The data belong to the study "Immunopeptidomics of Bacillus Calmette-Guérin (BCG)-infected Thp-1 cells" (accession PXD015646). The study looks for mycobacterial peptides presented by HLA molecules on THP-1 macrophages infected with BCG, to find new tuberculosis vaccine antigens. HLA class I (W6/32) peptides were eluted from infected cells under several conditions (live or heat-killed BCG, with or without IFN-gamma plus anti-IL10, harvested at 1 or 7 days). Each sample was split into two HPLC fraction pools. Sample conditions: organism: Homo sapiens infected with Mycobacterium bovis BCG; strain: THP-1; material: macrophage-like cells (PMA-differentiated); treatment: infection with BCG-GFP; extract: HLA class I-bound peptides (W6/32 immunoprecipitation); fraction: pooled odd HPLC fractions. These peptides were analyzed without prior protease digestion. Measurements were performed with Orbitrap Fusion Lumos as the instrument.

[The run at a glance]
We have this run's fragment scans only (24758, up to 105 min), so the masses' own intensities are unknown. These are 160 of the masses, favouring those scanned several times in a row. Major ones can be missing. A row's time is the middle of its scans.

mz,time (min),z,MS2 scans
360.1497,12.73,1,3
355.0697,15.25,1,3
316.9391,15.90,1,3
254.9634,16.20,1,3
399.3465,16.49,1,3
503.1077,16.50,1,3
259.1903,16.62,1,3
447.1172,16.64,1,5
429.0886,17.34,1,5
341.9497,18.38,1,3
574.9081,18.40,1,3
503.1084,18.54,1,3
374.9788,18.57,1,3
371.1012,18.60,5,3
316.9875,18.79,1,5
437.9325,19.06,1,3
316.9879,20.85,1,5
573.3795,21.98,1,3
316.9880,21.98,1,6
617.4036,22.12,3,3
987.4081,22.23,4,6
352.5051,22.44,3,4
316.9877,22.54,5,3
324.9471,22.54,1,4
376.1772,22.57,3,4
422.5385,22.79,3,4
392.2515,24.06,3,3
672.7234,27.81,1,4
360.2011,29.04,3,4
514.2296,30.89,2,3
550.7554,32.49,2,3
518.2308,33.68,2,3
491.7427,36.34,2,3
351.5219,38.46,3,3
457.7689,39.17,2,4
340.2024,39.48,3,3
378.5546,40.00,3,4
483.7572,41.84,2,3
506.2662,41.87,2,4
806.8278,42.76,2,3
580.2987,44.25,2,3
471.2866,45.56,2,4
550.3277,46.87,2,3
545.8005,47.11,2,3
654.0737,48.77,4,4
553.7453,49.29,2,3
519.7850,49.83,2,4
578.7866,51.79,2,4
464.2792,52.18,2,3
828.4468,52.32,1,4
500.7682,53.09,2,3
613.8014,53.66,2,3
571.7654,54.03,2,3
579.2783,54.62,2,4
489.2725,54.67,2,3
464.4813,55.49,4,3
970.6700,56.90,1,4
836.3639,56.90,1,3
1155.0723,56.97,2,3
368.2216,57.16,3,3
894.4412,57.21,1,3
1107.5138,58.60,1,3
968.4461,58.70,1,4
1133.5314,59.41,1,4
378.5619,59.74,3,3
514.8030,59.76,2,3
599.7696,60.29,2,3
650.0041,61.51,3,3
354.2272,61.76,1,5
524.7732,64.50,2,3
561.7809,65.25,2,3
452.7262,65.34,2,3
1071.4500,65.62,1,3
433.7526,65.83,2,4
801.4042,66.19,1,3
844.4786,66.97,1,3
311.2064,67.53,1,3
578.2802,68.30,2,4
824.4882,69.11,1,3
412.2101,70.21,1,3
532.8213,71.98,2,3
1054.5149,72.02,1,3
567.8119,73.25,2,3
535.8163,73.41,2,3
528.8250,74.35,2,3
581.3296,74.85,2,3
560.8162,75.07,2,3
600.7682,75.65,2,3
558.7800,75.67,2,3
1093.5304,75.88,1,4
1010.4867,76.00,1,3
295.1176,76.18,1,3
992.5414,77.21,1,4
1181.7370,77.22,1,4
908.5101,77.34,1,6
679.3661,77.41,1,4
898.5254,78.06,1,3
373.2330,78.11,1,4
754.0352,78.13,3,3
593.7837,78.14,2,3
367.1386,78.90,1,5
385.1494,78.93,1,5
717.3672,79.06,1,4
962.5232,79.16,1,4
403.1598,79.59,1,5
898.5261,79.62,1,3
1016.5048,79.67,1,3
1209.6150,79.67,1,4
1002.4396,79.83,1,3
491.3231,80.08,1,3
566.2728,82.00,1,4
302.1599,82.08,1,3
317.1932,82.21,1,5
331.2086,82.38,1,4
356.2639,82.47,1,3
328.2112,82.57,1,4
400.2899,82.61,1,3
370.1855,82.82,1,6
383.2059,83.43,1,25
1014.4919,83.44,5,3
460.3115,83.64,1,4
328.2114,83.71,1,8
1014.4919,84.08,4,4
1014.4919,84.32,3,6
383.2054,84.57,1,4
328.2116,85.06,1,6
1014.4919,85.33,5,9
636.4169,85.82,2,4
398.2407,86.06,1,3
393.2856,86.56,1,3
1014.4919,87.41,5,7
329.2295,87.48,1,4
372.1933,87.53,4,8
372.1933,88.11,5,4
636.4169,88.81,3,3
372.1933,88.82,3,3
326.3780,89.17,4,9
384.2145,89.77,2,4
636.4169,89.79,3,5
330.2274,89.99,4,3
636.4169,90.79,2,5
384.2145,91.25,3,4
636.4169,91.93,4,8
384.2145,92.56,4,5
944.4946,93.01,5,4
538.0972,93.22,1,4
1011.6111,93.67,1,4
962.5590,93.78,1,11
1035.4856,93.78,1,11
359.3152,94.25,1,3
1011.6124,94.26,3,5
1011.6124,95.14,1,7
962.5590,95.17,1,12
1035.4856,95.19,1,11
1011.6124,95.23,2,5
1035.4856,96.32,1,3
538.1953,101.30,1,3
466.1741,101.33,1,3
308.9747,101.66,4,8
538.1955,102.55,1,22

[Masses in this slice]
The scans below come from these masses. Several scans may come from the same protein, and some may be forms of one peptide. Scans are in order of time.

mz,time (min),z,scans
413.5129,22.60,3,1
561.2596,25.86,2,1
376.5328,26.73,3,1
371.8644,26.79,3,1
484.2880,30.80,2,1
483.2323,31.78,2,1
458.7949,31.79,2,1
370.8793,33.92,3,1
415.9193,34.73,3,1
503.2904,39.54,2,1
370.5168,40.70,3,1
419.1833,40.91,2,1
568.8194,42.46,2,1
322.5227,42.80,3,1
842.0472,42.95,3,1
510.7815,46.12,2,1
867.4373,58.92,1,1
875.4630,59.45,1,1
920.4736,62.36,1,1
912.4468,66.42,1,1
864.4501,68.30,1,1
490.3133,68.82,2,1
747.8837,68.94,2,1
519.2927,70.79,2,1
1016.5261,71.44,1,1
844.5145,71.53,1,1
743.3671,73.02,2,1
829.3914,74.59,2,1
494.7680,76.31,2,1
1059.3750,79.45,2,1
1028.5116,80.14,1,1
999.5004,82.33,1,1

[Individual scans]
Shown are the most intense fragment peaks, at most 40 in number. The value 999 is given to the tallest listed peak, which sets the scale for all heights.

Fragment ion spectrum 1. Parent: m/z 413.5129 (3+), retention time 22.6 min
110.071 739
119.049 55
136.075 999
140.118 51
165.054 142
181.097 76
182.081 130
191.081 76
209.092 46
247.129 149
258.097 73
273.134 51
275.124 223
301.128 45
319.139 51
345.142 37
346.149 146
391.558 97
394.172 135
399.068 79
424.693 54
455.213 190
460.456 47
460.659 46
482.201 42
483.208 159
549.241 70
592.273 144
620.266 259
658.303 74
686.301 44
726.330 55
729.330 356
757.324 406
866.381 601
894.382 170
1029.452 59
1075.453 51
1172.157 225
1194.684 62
Fragment assignments: 182.08 (y1 +Y) | 345.14 (y2 +Y) | 482.20 (y3 +H) | 209.09 (b2 +[Gln->pyro-Glu]-QP) | 346.15 (b3 +H) | 483.21 (b4 +H) | 620.27 (b5 +H) | 757.32 (b6 +H) | 894.38 (b7 +H) | 191.08 (b2-H2O) | 181.10 (a2) | 455.21 (a4) | 592.27 (a5) | 729.33 (a6) | 247.13 (HH-CO internal) | 273.13 (HY-CO internal) | 275.12 (HH internal) | 301.13 (HY internal) | 549.24 (HHHH internal) | 110.07 (H immonium) | 136.08 (Y immonium)
Hits:
* [Gln->pyro-Glu]-QPHHHHHYY [high, 99%]
Protein: FMR1-interacting protein NUFIP2 (NUFIP2, Q7Z417, Homo sapiens)

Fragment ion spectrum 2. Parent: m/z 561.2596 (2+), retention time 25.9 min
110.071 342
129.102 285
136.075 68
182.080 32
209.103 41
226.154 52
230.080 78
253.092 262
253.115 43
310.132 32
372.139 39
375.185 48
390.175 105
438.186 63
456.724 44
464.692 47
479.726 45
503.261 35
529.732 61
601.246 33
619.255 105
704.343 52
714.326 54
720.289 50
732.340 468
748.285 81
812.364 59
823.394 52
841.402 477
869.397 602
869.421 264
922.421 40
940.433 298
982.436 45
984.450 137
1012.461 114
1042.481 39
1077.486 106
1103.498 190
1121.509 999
Fragment assignments: 182.08 (y1 +Y) | 253.12 (y2 +A) | 390.18 (y3 +H) | 503.26 (y4 +L) | 869.42 (y7 +HTQ) | 984.45 (y8 +D) | 253.09 (b2 +HD) | 619.26 (b5 +HTQ) | 310.13 (b5(2+)) | 732.34 (b6 +L) | 869.40 (b7 +H) | 940.43 (b8 +A) | 372.14 (b3-H2O) | 601.25 (b5-H2O) | 714.33 (b6-H2O) | 922.42 (b8-H2O) | 704.34 (a6) | 841.40 (a7) | 1121.51 (prec) | 209.10 (HA internal) | 110.07 (H immonium) | 136.08 (Y immonium)
Hits:
* HDHTQLHAY [high, 99%]
Protein: Zinc transporter ZIP9 (SLC39A9, Q9NUM3, Homo sapiens)

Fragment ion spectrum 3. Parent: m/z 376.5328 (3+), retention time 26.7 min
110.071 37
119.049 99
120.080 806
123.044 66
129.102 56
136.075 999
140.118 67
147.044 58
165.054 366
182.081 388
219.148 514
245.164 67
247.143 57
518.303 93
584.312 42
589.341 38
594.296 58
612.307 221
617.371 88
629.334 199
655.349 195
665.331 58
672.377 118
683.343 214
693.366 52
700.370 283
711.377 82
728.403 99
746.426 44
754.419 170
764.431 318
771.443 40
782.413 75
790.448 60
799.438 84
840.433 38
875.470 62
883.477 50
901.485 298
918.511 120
Fragment assignments: 182.08 (y1 +Y) | 247.14 (b2 +FV) | 875.47 (b7) | 219.15 (a2) | 120.08 (F immonium) | 136.08 (Y immonium)
Hits:
* FVKRESQAY [fairly high, 90%]
Protein: Secernin-2 (SCRN2, Q96FV2, Homo sapiens)

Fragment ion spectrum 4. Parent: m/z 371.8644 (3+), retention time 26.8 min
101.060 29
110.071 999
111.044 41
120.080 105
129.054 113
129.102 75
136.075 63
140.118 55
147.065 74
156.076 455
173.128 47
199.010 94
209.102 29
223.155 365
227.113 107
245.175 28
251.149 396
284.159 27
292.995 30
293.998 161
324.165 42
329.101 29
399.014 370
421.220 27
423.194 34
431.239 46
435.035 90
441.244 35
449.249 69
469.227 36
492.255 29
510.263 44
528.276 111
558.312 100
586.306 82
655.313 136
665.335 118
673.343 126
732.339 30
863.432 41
Fragment assignments: 156.08 (y1 +H) | 227.11 (y2 +A) | 441.24 (y4 +IT) | 528.28 (y5 +S) | 665.34 (y6 +H) | 863.43 (y8 +PT) | 251.15 (b2 +HL) | 449.25 (b4 +PT) | 586.31 (b5 +H) | 673.34 (b6 +S) | 209.10 (y2-H2O) | 510.26 (y5-H2O) | 324.17 (y6-H2O(2+)) | 431.24 (b4-H2O) | 223.16 (a2) | 558.31 (a5) | 423.19 (PTHS internal) | 110.07 (H immonium)
Hits:
* HLPTHSITAH [high, 99%]
Protein: Zinc finger ZZ-type and EF-hand domain-containing protein 1 (ZZEF1, O43149, Homo sapiens)

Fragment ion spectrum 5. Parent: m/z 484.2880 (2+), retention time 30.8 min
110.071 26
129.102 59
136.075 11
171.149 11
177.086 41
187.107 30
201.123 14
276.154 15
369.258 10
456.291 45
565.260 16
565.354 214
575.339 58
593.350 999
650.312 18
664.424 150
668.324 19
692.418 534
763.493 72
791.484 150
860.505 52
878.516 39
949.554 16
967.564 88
Fragment assignments: 177.09 (y2 +SA) | 276.15 (y3 +V) | 369.26 (b3 +RLV) | 456.29 (b4 +S) | 593.35 (b5 +H) | 692.42 (b6 +V) | 791.48 (b7 +V) | 878.52 (b8 +S) | 575.34 (b5-H2O) | 860.51 (b8-H2O) | 565.35 (a5) | 664.42 (a6) | 763.49 (a7) | 967.56 (prec) | 187.11 (VS internal) | 110.07 (H immonium)
Hits:
* RLVSHVVSA [high, 99%]
Protein: A disintegrin and metalloproteinase with thrombospondin motifs 2 (ADAMTS2, O95450, Homo sapiens)

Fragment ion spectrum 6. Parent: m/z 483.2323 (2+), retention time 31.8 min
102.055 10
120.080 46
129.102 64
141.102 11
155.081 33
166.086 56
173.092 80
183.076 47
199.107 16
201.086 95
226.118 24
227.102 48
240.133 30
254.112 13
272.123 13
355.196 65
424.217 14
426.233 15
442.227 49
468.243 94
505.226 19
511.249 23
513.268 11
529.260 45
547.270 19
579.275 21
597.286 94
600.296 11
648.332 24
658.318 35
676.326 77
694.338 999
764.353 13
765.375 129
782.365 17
Fragment assignments: 166.09 (y1 +F) | 468.24 (y4 +KSS) | 597.29 (y5 +E) | 694.34 (y6 +P) | 765.38 (y7 +A) | 201.09 (b2 +EA) | 272.12 (b3 +A) | 579.28 (y5-H2O) | 676.33 (y6-H2O) | 183.08 (b2-H2O) | 254.11 (b3-H2O) | 782.37 (b8-H2O) | 102.06 (a1) | 173.09 (a2) | 199.11 (PE-CO internal) | 227.10 (PE internal) | 240.13 (AAP internal) | 355.20 (PEK internal) | 426.23 (APEK internal) | 442.23 (PEKS internal) | 529.26 (PEKSS internal) | 120.08 (F immonium)
Hits:
* EAAPEKSSF [high, 99%]
Protein: Zinc finger and BTB domain-containing protein 5 (ZBTB5, O15062, Homo sapiens)

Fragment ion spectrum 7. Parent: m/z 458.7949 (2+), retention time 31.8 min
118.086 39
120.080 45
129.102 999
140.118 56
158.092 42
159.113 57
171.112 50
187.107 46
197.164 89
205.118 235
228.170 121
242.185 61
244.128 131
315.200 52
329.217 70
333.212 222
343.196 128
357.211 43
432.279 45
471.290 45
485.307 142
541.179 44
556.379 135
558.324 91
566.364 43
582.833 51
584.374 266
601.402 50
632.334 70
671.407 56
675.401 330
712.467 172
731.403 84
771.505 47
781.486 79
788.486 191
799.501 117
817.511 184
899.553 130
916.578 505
Fragment assignments: 118.09 (y1 +V) | 205.12 (y2 +S) | 333.21 (y3 +K) | 432.28 (y4 +V) | 675.40 (y7 +SGV) | 788.49 (y8 +L) | 242.19 (b2 +KL) | 329.22 (b3 +S) | 485.31 (b5 +GV) | 584.37 (b6 +V) | 712.47 (b7 +K) | 799.50 (b8 +S) | 187.11 (y2-H2O) | 315.20 (y3-H2O) | 566.36 (b6-H2O) | 781.49 (b8-H2O) | 556.38 (a6) | 771.51 (a8) | 916.58 (prec) | 244.13 (SGV internal) | 343.20 (SGVV internal) | 357.21 (LSGV internal)
Hits:
* KLSGVVKSV [high, 99%]
Protein: S-adenosylmethionine sensor upstream of mTORC1 (SAMTOR, Q1RMZ1, Homo sapiens)

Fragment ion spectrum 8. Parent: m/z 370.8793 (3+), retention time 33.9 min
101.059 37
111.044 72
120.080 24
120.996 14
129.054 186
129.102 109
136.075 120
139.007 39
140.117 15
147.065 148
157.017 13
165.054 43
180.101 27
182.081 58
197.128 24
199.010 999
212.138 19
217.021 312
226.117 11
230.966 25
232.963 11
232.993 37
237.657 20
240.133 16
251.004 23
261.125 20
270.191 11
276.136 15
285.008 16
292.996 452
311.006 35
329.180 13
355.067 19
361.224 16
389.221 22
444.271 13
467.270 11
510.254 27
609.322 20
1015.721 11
Fragment assignments: 182.08 (y1 +Y) | 510.25 (y4 +KEA) | 609.32 (y5 +V) | 261.13 (b2 +LM[Oxidation]) | 389.22 (b3 +K) | 197.13 (b2-CH4SO) | 361.22 (a3) | 136.08 (Y immonium)
Hits:
* LM[Oxidation]KIVKEAY [fairly high, 90%]
Protein: Thymocyte nuclear protein 1 (THYN1, Q9P016, Homo sapiens)

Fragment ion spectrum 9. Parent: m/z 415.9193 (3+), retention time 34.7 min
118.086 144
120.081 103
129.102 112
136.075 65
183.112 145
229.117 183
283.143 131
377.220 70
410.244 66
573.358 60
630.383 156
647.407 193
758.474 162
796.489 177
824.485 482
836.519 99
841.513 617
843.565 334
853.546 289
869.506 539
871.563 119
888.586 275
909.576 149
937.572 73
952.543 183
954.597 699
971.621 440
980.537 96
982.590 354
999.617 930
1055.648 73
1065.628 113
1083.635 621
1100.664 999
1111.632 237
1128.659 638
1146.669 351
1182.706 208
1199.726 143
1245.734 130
Fragment assignments: 118.09 (y1 +V) | 573.36 (b4) | 630.38 (b5 +G) | 758.47 (b6 +K) | 871.56 (b7 +L) | 999.62 (b8 +Q) | 1128.66 (b9 +E) | 229.12 (y2-H2O) | 853.55 (b7-H2O) | 982.59 (b8-NH3) | 1111.63 (b9-NH3) | 843.57 (a7) | 971.62 (a8) | 1100.66 (a9) | 410.24 (prec-NH3(3+)) | 1245.73 (prec) | 120.08 (F immonium)
Hits:
* RLFRGKLQEV [high, 99%]
Protein: Rho GTPase-activating protein 21 (ARHGAP21, Q5T5U3, Homo sapiens)

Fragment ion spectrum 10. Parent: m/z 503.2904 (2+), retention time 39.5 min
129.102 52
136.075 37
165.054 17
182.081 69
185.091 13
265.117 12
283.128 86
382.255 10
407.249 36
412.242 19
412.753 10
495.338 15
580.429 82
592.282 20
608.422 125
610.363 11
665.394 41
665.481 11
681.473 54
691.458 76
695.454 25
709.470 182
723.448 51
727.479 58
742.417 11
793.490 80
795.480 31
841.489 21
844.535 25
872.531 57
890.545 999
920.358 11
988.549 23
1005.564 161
Fragment assignments: 182.08 (y1 +Y) | 283.13 (y2 +T) | 665.39 (y5 +RII) | 793.49 (y6 +K) | 890.55 (y7 +P) | 610.36 (b5) | 723.45 (b6 +I) | 412.75 (b7(2+) +T) | 265.12 (y2-H2O) | 872.53 (y7-H2O) | 185.09 (a2) | 695.45 (a6) | 1005.56 (prec) | 382.26 (PKR internal) | 495.34 (PKRI internal) | 608.42 (PKRII internal) | 709.47 (PKRIIT internal) | 136.08 (Y immonium)
Hits:
* DPKRIITY [high, 99%]
Protein: FMR1-interacting protein NUFIP2 (NUFIP2, Q7Z417, Homo sapiens)

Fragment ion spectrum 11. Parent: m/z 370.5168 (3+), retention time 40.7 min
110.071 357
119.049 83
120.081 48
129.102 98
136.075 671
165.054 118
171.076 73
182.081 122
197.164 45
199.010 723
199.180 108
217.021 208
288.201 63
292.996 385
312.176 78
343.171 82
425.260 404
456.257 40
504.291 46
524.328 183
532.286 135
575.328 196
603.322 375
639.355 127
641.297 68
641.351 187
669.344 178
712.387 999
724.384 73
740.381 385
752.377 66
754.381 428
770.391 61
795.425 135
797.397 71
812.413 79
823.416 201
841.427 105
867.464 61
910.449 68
Fragment assignments: 182.08 (y1 +Y) | 343.17 (b3 +ADR) | 456.26 (b4 +L) | 603.32 (b5 +F) | 740.38 (b6 +H) | 841.43 (b7 +T) | 823.42 (b7-H2O) | 910.45 (b8-H2O) | 575.33 (a5) | 712.39 (a6) | 532.29 (DRLF internal) | 110.07 (H immonium) | 120.08 (F immonium) | 136.08 (Y immonium)
Hits:
* ADRLFHTSY [high, 99%]
Protein: GPI-anchor transamidase component PIGT (PIGT, Q969N2, Homo sapiens)
Further peaks fit a co-eluting peptide: KLIDDVHRL (3+), giving 288.20 (y2) | 425.26 (y3) | 524.33 (y4) | 639.36 (y5) | 754.38 (y6) | 867.46 (y7)

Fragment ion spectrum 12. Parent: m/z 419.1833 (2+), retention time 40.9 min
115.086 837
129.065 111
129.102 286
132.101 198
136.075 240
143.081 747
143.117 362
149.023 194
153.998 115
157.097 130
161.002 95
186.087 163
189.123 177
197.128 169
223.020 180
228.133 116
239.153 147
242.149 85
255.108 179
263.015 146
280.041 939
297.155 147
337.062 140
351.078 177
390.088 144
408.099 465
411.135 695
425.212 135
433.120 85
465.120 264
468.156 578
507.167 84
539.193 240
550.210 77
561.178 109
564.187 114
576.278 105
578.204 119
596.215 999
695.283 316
Fragment assignments: none
Hits: unidentified

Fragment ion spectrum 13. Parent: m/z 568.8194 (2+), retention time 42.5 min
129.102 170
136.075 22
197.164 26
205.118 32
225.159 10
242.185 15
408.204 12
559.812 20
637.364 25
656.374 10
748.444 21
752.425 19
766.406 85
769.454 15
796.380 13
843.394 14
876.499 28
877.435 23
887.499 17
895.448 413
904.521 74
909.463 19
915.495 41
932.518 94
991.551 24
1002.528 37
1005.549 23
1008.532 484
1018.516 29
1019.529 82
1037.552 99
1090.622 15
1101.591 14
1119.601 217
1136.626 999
Fragment assignments: 205.12 (y2 +SV) | 637.36 (y5 +RLY) | 766.41 (y6 +E) | 895.45 (y7 +E) | 1008.53 (y8 +L) | 242.19 (b2 +KL) | 656.37 (b5 +EER) | 769.45 (b6 +L) | 932.52 (b7 +Y) | 877.44 (y7-H2O) | 225.16 (b2-NH3) | 752.43 (b6-NH3) | 915.50 (b7-NH3) | 1002.53 (b8-NH3) | 904.52 (a7) | 559.81 (prec-H2O(2+)) | 1136.63 (prec) | 136.08 (Y immonium)
Hits:
* KLEERLYSV [high, 99%]
Protein: Zinc finger TRAF-type-containing protein 1 (ZFTRAF1, P0DTL6, Homo sapiens)

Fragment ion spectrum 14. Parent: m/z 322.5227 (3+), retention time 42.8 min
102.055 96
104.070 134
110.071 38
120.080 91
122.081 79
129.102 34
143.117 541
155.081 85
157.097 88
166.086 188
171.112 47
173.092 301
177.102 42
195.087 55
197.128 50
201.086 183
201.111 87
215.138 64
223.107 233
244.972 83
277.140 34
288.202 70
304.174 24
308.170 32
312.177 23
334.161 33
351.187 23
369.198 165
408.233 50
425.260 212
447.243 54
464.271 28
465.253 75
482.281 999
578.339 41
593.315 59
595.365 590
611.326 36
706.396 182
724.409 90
Fragment assignments: none
Hits: unknown

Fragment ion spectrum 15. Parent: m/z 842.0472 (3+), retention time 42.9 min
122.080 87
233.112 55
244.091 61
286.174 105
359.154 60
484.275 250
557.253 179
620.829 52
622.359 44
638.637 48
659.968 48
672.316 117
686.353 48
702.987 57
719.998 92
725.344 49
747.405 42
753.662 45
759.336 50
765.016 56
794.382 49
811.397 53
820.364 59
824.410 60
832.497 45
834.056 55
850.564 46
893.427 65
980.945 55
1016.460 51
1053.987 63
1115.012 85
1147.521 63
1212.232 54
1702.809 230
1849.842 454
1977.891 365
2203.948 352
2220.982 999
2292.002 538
Fragment assignments: 233.11 (y2 +VD) | 620.83 (b11(2+)) | 686.35 (b12(2+) +M) | 794.38 (b14(2+) +SE) | 1702.81 (b15 +D) | 1849.84 (b16 +M[Oxidation]) | 1977.89 (b17 +Q) | 2220.98 (b19 +QD) | 2292.00 (b20 +A) | 1053.99 (y19-NH3(2+)) | 980.95 (b17-NH3(2+)) | 2203.95 (b19-NH3) | 244.09 (QD internal)
Hits:
* [Acetyl]-SDRKAVIKNADMSEDM[Oxidation]QQDAVD [fairly high, 85%]
Protein: Dynein light chain 2, cytoplasmic (DYNLL2, Q96FJ2, Homo sapiens)

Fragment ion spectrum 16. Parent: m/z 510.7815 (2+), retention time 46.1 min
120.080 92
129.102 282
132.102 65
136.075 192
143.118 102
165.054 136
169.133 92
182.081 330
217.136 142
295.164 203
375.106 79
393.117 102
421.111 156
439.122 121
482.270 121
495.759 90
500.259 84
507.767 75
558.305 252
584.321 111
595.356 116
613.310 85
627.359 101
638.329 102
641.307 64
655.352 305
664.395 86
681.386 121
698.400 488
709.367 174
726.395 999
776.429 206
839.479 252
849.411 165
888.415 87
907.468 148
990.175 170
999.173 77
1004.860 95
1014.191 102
Fragment assignments: 182.08 (y1 +Y) | 295.16 (y2 +L) | 776.43 (y7) | 907.47 (y8 +M) | 558.31 (b5) | 655.35 (b6 +P) | 726.40 (b7 +A) | 839.48 (b8 +L) | 638.33 (b6-NH3) | 709.37 (b7-NH3) | 217.14 (a2) | 627.36 (a6) | 698.40 (a7) | 136.08 (Y immonium)
Hits:
* IMKANPALY [high, 99%]
Protein: Pre-mRNA-processing-splicing factor 8 (PRPF8, Q6P2Q9, Homo sapiens)

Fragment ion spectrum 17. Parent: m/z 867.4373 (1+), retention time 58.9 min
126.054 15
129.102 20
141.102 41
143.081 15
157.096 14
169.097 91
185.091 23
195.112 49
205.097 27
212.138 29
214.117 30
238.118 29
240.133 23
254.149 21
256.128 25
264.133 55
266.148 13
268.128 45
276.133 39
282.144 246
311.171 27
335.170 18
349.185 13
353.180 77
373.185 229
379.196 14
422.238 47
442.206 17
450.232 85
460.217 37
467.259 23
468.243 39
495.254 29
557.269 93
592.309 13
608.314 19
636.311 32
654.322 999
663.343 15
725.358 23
Fragment assignments: 205.10 (y1 +W) | 276.13 (y2 +A) | 373.19 (y3 +P) | 460.22 (y4 +S) | 557.27 (y5 +P) | 654.32 (y6 +P) | 725.36 (y7 +A) | 143.08 (b2 +AA) | 214.12 (b3 +A) | 311.17 (b4 +P) | 495.25 (b6 +PS) | 592.31 (b7 +P) | 663.34 (b8 +A) | 442.21 (y4-H2O) | 636.31 (y6-H2O) | 467.26 (a6) | 141.10 (AP-CO internal) | 157.10 (PS-CO internal) | 169.10 (AP internal) | 185.09 (PS internal) | 195.11 (PP internal) | 238.12 (SPA-H2O internal) | 240.13 (AAP internal) | 256.13 (SPA internal) | 264.13 (PPS-H2O internal) | 266.15 (APP internal) | 282.14 (PPS internal) | 353.18 (APPS internal) | 379.20 (PPSP internal) | 450.23 (PPSPA internal)
Hits:
* AAAPPSPAW [high, 99%]
Protein: Krueppel-like factor 13 (KLF13, Q9Y2Y9, Homo sapiens)

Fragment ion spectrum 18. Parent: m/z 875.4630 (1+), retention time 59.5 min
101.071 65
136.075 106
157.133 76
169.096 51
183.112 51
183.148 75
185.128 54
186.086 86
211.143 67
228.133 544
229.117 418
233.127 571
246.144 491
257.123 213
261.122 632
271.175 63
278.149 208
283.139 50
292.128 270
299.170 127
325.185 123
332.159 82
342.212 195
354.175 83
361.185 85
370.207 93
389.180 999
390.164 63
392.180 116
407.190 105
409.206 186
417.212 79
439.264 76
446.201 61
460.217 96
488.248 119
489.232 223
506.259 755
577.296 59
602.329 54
Fragment assignments: 246.14 (y2 +QV) | 409.21 (y3 +Y) | 506.26 (y4 +P) | 577.30 (y5 +A) | 185.13 (b2 +AL) | 299.17 (b4 +GG) | 370.21 (b5 +A) | 228.13 (y2-H2O) | 488.25 (y4-H2O) | 489.23 (y4-NH3) | 157.13 (a2) | 271.18 (a4) | 342.21 (a5) | 186.09 (GGA internal) | 283.14 (GGAP internal) | 332.16 (APY internal) | 389.18 (PYQ internal) | 460.22 (APYQ internal) | 101.07 (Q immonium) | 136.08 (Y immonium)
Hits:
* ALGGAPYQV [high, 99%]
Protein: Sodium-dependent lysophosphatidylcholine symporter 1 (MFSD2A, Q8NA29, Homo sapiens)

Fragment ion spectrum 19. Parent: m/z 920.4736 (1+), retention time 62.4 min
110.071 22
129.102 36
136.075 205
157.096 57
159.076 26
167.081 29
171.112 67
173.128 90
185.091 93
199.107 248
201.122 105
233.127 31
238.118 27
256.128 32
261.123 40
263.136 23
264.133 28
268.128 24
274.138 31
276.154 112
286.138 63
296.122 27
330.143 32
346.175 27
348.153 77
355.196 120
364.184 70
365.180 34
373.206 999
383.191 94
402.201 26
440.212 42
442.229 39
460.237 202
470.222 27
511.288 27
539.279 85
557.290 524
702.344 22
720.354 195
Fragment assignments: 276.15 (y3 +TGV) | 373.21 (y4 +P) | 460.24 (y5 +S) | 557.29 (y6 +P) | 720.35 (y7 +Y) | 201.12 (b2 +SI) | 364.18 (b3 +Y) | 157.10 (y2-H2O) | 355.20 (y4-H2O) | 442.23 (y5-H2O) | 539.28 (y6-H2O) | 702.34 (y7-H2O) | 173.13 (a2) | 159.08 (TG internal) | 167.08 (PS-H2O internal) | 171.11 (PT-CO internal) | 185.09 (PS internal) | 199.11 (PT internal) | 233.13 (YP-CO internal) | 238.12 (PTG-H2O internal) | 256.13 (PTG internal) | 261.12 (YP internal) | 268.13 (SPT-H2O internal) | 286.14 (SPT internal) | 330.14 (YPS-H2O internal) | 348.15 (YPS internal) | 383.19 (PSPT internal) | 440.21 (PSPTG internal) | 136.08 (Y immonium)
Hits:
* SIYPSPTGV [high, 99%]
Protein: Pre-mRNA-processing-splicing factor 8 (PRPF8, Q6P2Q9, Homo sapiens)

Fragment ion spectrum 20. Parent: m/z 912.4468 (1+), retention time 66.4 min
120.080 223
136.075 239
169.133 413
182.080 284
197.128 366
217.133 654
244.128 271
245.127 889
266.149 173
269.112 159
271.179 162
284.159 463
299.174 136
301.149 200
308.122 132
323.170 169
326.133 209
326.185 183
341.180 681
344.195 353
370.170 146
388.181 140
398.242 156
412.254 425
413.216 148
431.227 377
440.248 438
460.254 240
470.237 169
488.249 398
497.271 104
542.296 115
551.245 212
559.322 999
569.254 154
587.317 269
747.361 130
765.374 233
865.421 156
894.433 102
Fragment assignments: 182.08 (y1 +Y) | 269.11 (y2 +S) | 326.13 (y3 +G) | 569.25 (y6 +SGV) | 765.37 (y8 +PV) | 245.13 (b2 +FP) | 344.20 (b3 +V) | 431.23 (b4 +S) | 488.25 (b5 +G) | 587.32 (b6 +V) | 308.12 (y3-H2O) | 551.25 (y6-H2O) | 747.36 (y8-H2O) | 413.22 (b4-H2O) | 470.24 (b5-H2O) | 217.13 (a2) | 460.25 (a5) | 559.32 (a6) | 894.43 (prec-H2O) | 169.13 (PV-CO internal) | 197.13 (PV internal) | 244.13 (VSG internal) | 266.15 (PVS-H2O internal) | 284.16 (PVS internal) | 301.15 (SGVG internal) | 341.18 (PVSG internal) | 440.25 (PVSGV internal) | 497.27 (PVSGVG internal) | 120.08 (F immonium) | 136.08 (Y immonium)
Hits:
* FPVSGVGSY [high, 99%]
Protein: Sorting nexin-29 (SNX29, Q8TEQ0, Homo sapiens)

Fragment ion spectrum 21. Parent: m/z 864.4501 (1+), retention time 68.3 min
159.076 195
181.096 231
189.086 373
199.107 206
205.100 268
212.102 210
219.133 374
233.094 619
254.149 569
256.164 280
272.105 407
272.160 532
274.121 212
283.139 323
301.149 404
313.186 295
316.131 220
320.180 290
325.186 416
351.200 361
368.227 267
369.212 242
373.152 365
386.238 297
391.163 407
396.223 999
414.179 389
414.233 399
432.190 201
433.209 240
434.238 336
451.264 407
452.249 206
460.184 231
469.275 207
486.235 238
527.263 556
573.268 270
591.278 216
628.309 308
Fragment assignments: 219.13 (y2 +SL) | 320.18 (y3 +T) | 256.16 (b3 +AAL) | 313.19 (b4 +G) | 414.23 (b5 +T) | 433.21 (y4-H2O) | 591.28 (y6-H2O) | 396.22 (b5-H2O) | 527.26 (b6-H2O) | 628.31 (b7-H2O) | 386.24 (a5) | 254.15 (LGT-H2O internal) | 272.16 (LGT internal) | 391.16 (GTMT internal)
Hits:
* AALGTMTSL [high, 99%]
Protein: ATP-binding cassette sub-family G member 1 (ABCG1, P45844, Homo sapiens)

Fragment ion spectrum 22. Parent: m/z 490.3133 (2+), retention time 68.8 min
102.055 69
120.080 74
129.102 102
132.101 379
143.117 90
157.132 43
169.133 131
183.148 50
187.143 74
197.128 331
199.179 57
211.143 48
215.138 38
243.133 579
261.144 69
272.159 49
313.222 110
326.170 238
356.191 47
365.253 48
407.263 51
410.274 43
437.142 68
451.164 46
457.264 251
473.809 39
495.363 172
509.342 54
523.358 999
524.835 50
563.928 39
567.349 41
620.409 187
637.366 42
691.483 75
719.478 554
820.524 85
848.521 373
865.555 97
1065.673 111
Fragment assignments: 132.10 (y1 +L) | 261.14 (y2 +E) | 457.26 (y4 +PV) | 313.22 (b3 +KLA) | 410.27 (b4 +P) | 523.36 (b5 +I) | 620.41 (b6 +P) | 719.48 (b7 +V) | 848.52 (b8 +E) | 243.13 (y2-H2O) | 197.13 (b4-NH3(2+)) | 495.36 (a5) | 691.48 (a7) | 820.52 (a8) | 183.15 (PI-CO internal) | 211.14 (PI internal) | 326.17 (PVE internal) | 407.26 (PIPV internal) | 102.06 (E immonium)
Hits:
* KLAPIPVEL [high, 99%]
Protein: Centrosomal protein of 120 kDa (CEP120, Q8N960, Homo sapiens)

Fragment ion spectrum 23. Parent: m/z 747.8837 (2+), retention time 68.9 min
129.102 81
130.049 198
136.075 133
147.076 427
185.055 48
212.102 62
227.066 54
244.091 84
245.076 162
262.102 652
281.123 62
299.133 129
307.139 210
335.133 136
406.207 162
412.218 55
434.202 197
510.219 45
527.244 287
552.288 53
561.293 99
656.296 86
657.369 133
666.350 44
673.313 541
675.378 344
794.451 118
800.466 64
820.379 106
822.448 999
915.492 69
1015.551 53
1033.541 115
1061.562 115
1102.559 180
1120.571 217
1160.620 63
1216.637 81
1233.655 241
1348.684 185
Fragment assignments: 147.08 (y1 +Q) | 262.10 (y2 +D) | 673.31 (y6) | 820.38 (y7 +F) | 1061.56 (y9 +KL) | 1160.62 (y10 +V) | 335.13 (b4) | 434.20 (b5 +V) | 675.38 (b7 +KL) | 822.45 (b8 +F) | 1033.54 (b10 +PN) | 1120.57 (b11 +S) | 1233.66 (b12 +L) | 1348.68 (b13 +D) | 130.05 (y1-NH3) | 244.09 (y2-H2O) | 245.08 (y2-NH3) | 657.37 (b7-H2O) | 1102.56 (b11-H2O) | 1216.64 (b12-NH3) | 307.14 (a4) | 406.21 (a5) | 794.45 (a8) | 212.10 (PN internal) | 281.12 (PNS-H2O internal) | 299.13 (PNS internal) | 412.22 (PNSL internal) | 527.24 (PNSLD internal) | 136.08 (Y immonium)
Hits:
* GGGYVKLFPNSLDQ [high, 99%]
Protein: Calreticulin (CALR, P27797, Homo sapiens)

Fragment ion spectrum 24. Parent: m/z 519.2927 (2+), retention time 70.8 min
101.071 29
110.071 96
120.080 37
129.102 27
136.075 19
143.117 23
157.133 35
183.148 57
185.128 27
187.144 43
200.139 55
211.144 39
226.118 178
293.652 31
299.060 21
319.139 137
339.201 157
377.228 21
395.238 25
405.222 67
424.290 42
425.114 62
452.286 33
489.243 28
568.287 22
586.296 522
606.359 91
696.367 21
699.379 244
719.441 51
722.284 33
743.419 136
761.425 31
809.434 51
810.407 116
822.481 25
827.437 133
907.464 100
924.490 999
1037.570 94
Fragment assignments: 319.14 (y2 +HY) | 489.24 (y4 +GL) | 586.30 (y5 +P) | 293.65 (y5(2+)) | 699.38 (y6 +L) | 827.44 (y7 +Q) | 924.49 (y8 +P) | 211.14 (b2 +LP) | 339.20 (b3 +Q) | 452.29 (b4 +L) | 606.36 (b6 +PG) | 719.44 (b7 +L) | 810.41 (y7-NH3) | 907.46 (y8-NH3) | 183.15 (a2) | 424.29 (a4) | 1037.57 (prec) | 226.12 (PQ internal) | 405.22 (PGLH internal) | 101.07 (Q immonium) | 110.07 (H immonium) | 136.08 (Y immonium)
Hits:
* LPQLPGLHY [high, 99%]
Protein: A disintegrin and metalloproteinase with thrombospondin motifs 2 (ADAMTS2, O95450, Homo sapiens)

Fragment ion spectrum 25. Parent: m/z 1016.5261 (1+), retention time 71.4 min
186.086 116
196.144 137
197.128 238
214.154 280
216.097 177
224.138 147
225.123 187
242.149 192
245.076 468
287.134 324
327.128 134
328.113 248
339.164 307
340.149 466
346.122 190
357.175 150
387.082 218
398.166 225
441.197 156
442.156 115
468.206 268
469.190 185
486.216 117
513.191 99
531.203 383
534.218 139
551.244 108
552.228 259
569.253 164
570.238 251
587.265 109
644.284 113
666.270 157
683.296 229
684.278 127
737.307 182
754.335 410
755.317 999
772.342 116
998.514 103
Fragment assignments: 242.15 (b2 +QL) | 357.18 (b3 +D) | 486.22 (b4 +E) | 587.27 (b5 +T) | 772.34 (b7 +NA) | 468.21 (b4-H2O) | 469.19 (b4-NH3) | 569.25 (b5-H2O) | 570.24 (b5-NH3) | 683.30 (b6-H2O) | 684.28 (b6-NH3) | 754.34 (b7-H2O) | 755.32 (b7-NH3) | 214.15 (a2) | 998.51 (prec-H2O) | 186.09 (NA internal) | 216.10 (TN internal) | 245.08 (DE internal) | 287.13 (TNA internal) | 328.11 (DET-H2O internal) | 346.12 (DET internal)
Hits:
* QLDETNALL [high, 99%]
Protein: Rho-associated protein kinase 2 (ROCK2, O75116, Homo sapiens)

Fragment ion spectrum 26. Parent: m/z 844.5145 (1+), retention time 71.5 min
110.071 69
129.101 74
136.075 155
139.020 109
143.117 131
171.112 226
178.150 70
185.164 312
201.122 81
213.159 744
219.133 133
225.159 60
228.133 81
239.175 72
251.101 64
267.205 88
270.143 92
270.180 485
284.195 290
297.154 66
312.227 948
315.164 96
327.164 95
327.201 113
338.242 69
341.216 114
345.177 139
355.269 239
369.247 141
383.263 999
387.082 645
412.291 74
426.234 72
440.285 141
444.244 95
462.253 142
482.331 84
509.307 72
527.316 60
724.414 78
Fragment assignments: 219.13 (y2 +SL) | 462.25 (y5 +VGS) | 213.16 (b2 +LV) | 312.23 (b3 +V) | 383.26 (b4 +A) | 482.33 (b5 +V) | 201.12 (y2-H2O) | 345.18 (y4-H2O) | 444.24 (y5-H2O) | 185.16 (a2) | 355.27 (a4) | 143.12 (VA-CO internal) | 171.11 (VA internal) | 228.13 (AVG internal) | 270.18 (VVA internal) | 315.16 (AVGS internal) | 327.20 (VAVG internal) | 369.25 (VVAV internal)
Hits:
* LVVAVGSSL [high, 98%]
Protein: WD repeat and coiled-coil-containing protein (WDCP, Q9H6R7, Homo sapiens)

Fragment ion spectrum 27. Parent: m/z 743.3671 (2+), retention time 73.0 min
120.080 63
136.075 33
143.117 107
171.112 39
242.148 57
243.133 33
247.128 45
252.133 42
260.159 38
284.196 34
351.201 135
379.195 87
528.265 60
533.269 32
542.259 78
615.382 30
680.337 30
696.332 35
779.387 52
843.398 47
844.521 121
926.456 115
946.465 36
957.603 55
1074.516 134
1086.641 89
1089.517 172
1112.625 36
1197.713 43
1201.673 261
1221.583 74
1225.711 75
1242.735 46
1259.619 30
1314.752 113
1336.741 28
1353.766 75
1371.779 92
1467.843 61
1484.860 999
Fragment assignments: 247.13 (y2 +LD) | 779.39 (y6) | 926.46 (y7 +F) | 1089.52 (y8 +Y) | 1259.62 (y10 +AV) | 379.20 (b4-H2O) | 542.26 (b5-H2O) | 946.47 (b8-H2O) | 1074.52 (b9-H2O) | 1221.58 (b10-H2O) | 533.27 (FKEQ internal) | 120.08 (F immonium) | 136.08 (Y immonium)
Hits:
* EPAVYFKEQFLD [fairly high, 90%]
Protein: Calreticulin (CALR, P27797, Homo sapiens)

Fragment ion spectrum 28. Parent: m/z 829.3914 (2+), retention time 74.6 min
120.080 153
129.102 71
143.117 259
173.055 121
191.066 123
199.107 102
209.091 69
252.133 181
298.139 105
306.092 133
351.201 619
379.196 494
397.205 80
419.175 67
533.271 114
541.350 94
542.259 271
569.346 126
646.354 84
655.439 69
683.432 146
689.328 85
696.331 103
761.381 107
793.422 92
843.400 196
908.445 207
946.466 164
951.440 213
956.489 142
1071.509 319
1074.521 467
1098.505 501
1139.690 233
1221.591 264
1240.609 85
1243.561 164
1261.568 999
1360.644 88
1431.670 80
Relative to scan 27, the neutral mass is about 172.05 Da heavier. Moved by the same mass: scan 27's y2 to 419.18 (y4 here), y6 to 951.44 (y8 here), y7 to 1098.51 (y9 here), y8 to 1261.57 (y10 here), y10 to 1431.67 (y12 here).
Fragment assignments: 191.07 (y2 +GD) | 306.09 (y3 +D) | 419.18 (y4 +L) | 951.44 (y8) | 1098.51 (y9 +F) | 1261.57 (y10 +Y) | 1360.64 (y11 +V) | 1431.67 (y12 +A) | 298.14 (b3 +EPA) | 397.21 (b4 +V) | 173.06 (y2-H2O) | 1243.56 (y10-H2O) | 209.09 (b2-H2O) | 379.20 (b4-H2O) | 542.26 (b5-H2O) | 689.33 (b6-H2O) | 946.47 (b8-H2O) | 1074.52 (b9-H2O) | 1221.59 (b10-H2O) | 199.11 (a2) | 533.27 (FKEQ internal) | 120.08 (F immonium)
Hits:
* EPAVYFKEQFLDGD [high, 99%]
Protein: Calreticulin (CALR, P27797, Homo sapiens)

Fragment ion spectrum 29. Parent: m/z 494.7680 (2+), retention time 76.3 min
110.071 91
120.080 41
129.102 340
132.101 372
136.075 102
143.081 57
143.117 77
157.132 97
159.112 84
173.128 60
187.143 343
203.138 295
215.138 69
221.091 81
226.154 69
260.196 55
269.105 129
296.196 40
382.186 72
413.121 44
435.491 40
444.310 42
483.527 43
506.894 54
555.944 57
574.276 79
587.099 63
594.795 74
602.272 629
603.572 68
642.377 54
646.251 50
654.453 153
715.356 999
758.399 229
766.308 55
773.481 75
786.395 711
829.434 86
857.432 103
Fragment assignments: 132.10 (y1 +L) | 203.14 (y2 +A) | 269.11 (b2 +HM) | 382.19 (b3 +L) | 602.27 (b5 +GY) | 715.36 (b6 +L) | 786.40 (b7 +A) | 857.43 (b8 +A) | 574.28 (a5) | 758.40 (a7) | 829.43 (a8) | 143.08 (AA internal) | 221.09 (GY internal) | 110.07 (H immonium) | 136.08 (Y immonium)
Hits:
* HMLGYLAAL [high, 99%]
Protein: Constitutive coactivator of PPAR-gamma-like protein 1 (FAM120A, Q9NZB2, Homo sapiens)

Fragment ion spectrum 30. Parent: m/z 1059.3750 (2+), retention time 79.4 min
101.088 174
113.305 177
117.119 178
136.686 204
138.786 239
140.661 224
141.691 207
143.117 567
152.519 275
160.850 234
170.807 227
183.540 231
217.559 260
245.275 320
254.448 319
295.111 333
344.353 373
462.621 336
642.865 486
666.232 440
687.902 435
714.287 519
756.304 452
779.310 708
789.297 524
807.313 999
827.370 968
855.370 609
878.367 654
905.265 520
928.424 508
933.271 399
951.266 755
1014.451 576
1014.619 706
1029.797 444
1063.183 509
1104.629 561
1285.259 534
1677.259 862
Fragment assignments: none
Hits: no peptide assigned

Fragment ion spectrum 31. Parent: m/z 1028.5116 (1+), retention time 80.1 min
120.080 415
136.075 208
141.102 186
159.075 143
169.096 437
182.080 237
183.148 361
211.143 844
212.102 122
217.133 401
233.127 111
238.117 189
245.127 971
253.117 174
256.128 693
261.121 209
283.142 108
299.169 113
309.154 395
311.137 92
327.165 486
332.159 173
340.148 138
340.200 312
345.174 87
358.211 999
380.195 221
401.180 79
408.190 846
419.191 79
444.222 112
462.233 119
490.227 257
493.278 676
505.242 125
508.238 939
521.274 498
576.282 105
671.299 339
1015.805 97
Fragment assignments: 182.08 (y1 +Y) | 253.12 (y2 +A) | 340.15 (y3 +S) | 508.24 (y5 +PA) | 671.30 (y6 +Y) | 211.14 (b2 +LP) | 358.21 (b3 +F) | 521.27 (b4 +Y) | 490.23 (y5-H2O) | 183.15 (a2) | 493.28 (a4) | 141.10 (PA-CO internal) | 159.08 (AS internal) | 169.10 (PA internal) | 217.13 (PF-CO internal) | 233.13 (YP-CO internal) | 238.12 (PAS-H2O internal) | 245.13 (PF internal) | 256.13 (PAS internal) | 261.12 (YP internal) | 283.14 (FY-CO internal) | 311.14 (FY internal) | 327.17 (PASA internal) | 332.16 (YPA internal) | 408.19 (PFY internal) | 419.19 (YPAS internal) | 505.24 (PFYP internal) | 576.28 (PFYPA internal) | 120.08 (F immonium) | 136.08 (Y immonium)
Hits:
* LPFYPASAY [high, 99%]
Protein: Constitutive coactivator of PPAR-gamma-like protein 1 (FAM120A, Q9NZB2, Homo sapiens)

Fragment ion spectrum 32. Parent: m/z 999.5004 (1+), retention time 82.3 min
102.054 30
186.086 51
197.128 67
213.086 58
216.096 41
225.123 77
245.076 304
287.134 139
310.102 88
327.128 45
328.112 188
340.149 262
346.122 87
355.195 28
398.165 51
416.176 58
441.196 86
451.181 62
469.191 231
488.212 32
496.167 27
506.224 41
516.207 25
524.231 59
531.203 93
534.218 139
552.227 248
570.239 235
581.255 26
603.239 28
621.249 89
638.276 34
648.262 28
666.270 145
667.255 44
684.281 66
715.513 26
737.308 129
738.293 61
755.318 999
Compared with scan 25, the neutral mass is about 17.03 Da lighter. Moved by the same mass: that scan's b2 to 225.12, b3 to 340.15, b4 to 469.19, b5 to 570.24, b7 to 755.32.
Fragment assignments: 225.12 (b2 +[Gln->pyro-Glu]-QL) | 340.15 (b3 +D) | 469.19 (b4 +E) | 570.24 (b5 +T) | 684.28 (b6 +N) | 755.32 (b7 +A) | 451.18 (b4-H2O) | 552.23 (b5-H2O) | 666.27 (b6-H2O) | 667.26 (b6-NH3) | 737.31 (b7-H2O) | 738.29 (b7-NH3) | 197.13 (a2) | 441.20 (a4) | 186.09 (NA internal) | 216.10 (TN internal) | 245.08 (DE internal) | 287.13 (TNA internal) | 328.11 (DET-H2O internal) | 346.12 (DET internal) | 416.18 (ETNA internal) | 102.05 (E immonium)
Hits:
* [Gln->pyro-Glu]-QLDETNALL [high, 99%]
Protein: Rho-associated protein kinase 2 (ROCK2, O75116, Homo sapiens)

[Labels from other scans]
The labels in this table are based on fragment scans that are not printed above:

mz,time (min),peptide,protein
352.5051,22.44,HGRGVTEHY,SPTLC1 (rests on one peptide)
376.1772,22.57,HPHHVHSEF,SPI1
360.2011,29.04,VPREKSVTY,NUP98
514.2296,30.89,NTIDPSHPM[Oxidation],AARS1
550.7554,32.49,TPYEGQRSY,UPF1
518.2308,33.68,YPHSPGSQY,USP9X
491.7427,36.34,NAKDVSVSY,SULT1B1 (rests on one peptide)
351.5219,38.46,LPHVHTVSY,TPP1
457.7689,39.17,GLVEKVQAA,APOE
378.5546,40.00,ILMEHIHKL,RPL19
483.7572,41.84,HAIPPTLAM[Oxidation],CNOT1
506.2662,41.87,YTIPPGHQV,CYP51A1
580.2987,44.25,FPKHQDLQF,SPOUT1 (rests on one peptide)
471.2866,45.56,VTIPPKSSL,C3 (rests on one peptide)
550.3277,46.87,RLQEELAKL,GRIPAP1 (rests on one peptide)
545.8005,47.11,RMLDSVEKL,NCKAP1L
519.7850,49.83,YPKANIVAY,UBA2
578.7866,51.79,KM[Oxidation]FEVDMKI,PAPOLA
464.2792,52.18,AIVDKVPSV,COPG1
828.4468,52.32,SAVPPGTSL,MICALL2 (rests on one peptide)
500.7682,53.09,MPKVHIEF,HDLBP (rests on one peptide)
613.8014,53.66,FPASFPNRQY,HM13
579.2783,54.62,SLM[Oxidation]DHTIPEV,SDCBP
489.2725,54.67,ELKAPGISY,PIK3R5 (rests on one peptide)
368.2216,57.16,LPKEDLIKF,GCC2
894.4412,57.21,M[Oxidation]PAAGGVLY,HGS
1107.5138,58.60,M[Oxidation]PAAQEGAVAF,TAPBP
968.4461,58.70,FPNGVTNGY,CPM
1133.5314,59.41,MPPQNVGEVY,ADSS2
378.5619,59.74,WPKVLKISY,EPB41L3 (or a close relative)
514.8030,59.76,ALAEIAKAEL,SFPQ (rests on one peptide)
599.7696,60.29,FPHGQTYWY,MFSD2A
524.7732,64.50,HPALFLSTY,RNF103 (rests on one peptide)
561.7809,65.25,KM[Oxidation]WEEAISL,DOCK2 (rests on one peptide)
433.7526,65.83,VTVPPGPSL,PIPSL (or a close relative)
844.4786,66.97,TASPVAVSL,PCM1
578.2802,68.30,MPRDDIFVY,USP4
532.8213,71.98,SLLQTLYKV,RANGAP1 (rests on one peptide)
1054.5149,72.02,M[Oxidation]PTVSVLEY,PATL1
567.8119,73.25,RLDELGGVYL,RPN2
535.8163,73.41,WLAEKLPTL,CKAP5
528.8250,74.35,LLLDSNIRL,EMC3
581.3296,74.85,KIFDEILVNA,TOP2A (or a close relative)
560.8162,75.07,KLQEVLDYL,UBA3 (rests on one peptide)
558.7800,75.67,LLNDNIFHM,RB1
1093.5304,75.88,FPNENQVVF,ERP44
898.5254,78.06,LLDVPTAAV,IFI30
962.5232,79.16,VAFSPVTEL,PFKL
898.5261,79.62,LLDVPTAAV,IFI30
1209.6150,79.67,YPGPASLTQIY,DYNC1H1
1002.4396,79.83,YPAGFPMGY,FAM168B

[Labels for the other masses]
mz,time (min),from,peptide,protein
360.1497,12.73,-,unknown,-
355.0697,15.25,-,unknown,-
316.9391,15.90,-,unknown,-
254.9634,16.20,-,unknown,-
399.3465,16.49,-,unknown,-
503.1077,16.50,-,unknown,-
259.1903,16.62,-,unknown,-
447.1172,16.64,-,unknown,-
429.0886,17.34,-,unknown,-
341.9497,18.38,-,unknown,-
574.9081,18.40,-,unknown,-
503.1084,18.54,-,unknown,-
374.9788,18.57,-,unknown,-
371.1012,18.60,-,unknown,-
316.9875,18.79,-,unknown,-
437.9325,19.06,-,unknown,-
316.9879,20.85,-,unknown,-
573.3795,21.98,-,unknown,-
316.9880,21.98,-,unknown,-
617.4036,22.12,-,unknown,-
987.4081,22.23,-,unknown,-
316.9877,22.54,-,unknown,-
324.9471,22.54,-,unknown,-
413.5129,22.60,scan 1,[Gln->pyro-Glu]-QPHHHHHYY,NUFIP2
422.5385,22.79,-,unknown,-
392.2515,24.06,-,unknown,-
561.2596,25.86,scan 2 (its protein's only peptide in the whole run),HDHTQLHAY,SLC39A9 (rests on one peptide)
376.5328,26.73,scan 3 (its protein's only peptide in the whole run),FVKRESQAY,SCRN2 (rests on one peptide)
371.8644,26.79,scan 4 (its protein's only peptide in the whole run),HLPTHSITAH,ZZEF1 (rests on one peptide)
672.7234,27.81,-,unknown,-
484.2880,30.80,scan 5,RLVSHVVSA,ADAMTS2
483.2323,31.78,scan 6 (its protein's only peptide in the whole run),EAAPEKSSF,ZBTB5 (rests on one peptide)
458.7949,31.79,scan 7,KLSGVVKSV,SAMTOR
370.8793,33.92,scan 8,LM[Oxidation]KIVKEAY,THYN1
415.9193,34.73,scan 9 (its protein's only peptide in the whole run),RLFRGKLQEV,ARHGAP21 (rests on one peptide)
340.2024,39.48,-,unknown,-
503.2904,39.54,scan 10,DPKRIITY,NUFIP2
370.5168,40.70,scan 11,ADRLFHTSY,PIGT
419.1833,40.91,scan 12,unknown,-
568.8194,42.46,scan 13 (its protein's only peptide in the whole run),KLEERLYSV,ZFTRAF1 (rests on one peptide)
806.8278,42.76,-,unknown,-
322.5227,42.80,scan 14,unknown,-
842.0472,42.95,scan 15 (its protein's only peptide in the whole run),[Acetyl]-SDRKAVIKNADMSEDM[Oxidation]QQDAVD,DYNLL2 (rests on one peptide)
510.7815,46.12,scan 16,IMKANPALY,PRPF8
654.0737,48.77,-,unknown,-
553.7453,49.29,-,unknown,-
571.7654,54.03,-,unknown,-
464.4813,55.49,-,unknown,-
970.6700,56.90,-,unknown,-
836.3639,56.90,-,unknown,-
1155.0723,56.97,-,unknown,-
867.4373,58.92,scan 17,AAAPPSPAW,KLF13
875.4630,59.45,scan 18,ALGGAPYQV,MFSD2A
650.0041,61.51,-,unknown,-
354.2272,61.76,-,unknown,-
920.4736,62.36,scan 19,SIYPSPTGV,PRPF8
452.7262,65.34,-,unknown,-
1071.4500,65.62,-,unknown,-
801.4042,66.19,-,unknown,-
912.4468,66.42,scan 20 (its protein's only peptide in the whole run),FPVSGVGSY,SNX29 (rests on one peptide)
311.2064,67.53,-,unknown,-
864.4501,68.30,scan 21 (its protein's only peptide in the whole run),AALGTMTSL,ABCG1 (rests on one peptide)
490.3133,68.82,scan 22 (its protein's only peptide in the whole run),KLAPIPVEL,CEP120 (rests on one peptide)
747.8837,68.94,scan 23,GGGYVKLFPNSLDQ,CALR
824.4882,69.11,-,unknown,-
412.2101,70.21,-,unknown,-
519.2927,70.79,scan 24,LPQLPGLHY,ADAMTS2
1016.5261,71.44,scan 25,QLDETNALL,ROCK2
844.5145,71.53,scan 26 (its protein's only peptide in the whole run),LVVAVGSSL,WDCP (rests on one peptide)
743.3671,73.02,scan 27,EPAVYFKEQFLD,CALR
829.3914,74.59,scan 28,EPAVYFKEQFLDGD,CALR
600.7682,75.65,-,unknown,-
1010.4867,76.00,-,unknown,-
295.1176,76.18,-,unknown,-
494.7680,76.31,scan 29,HMLGYLAAL,FAM120A
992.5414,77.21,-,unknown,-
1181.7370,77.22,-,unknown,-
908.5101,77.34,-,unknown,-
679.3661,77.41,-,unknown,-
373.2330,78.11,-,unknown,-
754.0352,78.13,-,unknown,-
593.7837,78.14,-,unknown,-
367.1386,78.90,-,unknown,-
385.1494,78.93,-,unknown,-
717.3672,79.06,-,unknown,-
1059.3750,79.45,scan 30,unknown,-
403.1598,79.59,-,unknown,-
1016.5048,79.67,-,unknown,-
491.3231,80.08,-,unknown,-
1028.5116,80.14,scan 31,LPFYPASAY,FAM120A
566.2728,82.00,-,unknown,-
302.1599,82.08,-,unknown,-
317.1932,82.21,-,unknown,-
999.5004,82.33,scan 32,[Gln->pyro-Glu]-QLDETNALL,ROCK2
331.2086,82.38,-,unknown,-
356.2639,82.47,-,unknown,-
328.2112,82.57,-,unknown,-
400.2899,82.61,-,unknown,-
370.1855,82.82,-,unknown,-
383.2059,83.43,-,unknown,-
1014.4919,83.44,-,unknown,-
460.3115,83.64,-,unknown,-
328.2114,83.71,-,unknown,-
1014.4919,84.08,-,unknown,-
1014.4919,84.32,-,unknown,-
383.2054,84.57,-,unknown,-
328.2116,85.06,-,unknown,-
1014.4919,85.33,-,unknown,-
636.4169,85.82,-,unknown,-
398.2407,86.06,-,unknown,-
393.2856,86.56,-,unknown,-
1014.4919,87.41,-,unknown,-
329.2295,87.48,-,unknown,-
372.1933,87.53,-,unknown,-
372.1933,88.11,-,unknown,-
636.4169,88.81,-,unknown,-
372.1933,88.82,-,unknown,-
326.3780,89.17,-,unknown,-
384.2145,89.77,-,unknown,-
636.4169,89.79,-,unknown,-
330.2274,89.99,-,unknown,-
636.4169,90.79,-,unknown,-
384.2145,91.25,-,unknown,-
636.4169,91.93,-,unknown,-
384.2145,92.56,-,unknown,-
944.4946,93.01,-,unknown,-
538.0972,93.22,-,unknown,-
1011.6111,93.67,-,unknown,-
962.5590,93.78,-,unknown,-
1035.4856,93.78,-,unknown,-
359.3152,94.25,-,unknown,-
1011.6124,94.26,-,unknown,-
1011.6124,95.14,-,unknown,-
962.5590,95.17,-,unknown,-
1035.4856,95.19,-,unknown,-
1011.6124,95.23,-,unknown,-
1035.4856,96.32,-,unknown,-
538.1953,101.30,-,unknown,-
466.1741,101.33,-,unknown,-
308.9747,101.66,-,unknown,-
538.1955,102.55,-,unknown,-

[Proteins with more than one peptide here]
- Scans 1 and 10: 2 peptides of FMR1-interacting protein NUFIP2 (NUFIP2, Q7Z417, Homo sapiens). These scans cover residues 29-37 and 679-686 of its 695 residues.
- Scans 5 and 24: 2 peptides of A disintegrin and metalloproteinase with thrombospondin motifs 2 (ADAMTS2, O95450, Homo sapiens). These scans cover residues 69-77 and 478-486 of its 1211 residues.
- Scans 16 and 19: 2 peptides of Pre-mRNA-processing-splicing factor 8 (PRPF8, Q6P2Q9, Homo sapiens). These scans cover residues 1693-1701 and 1733-1741 of its 2335 residues.
- Scans 23, 27 and 28: 3 peptides of Calreticulin (CALR, P27797, Homo sapiens). These scans cover residues 18-31 and 106-119 of its 417 residues.
- Scans 29 and 31: 2 peptides of Constitutive coactivator of PPAR-gamma-like protein 1 (FAM120A, Q9NZB2, Homo sapiens). These scans cover residues 73-81 and 863-871 of its 1118 residues.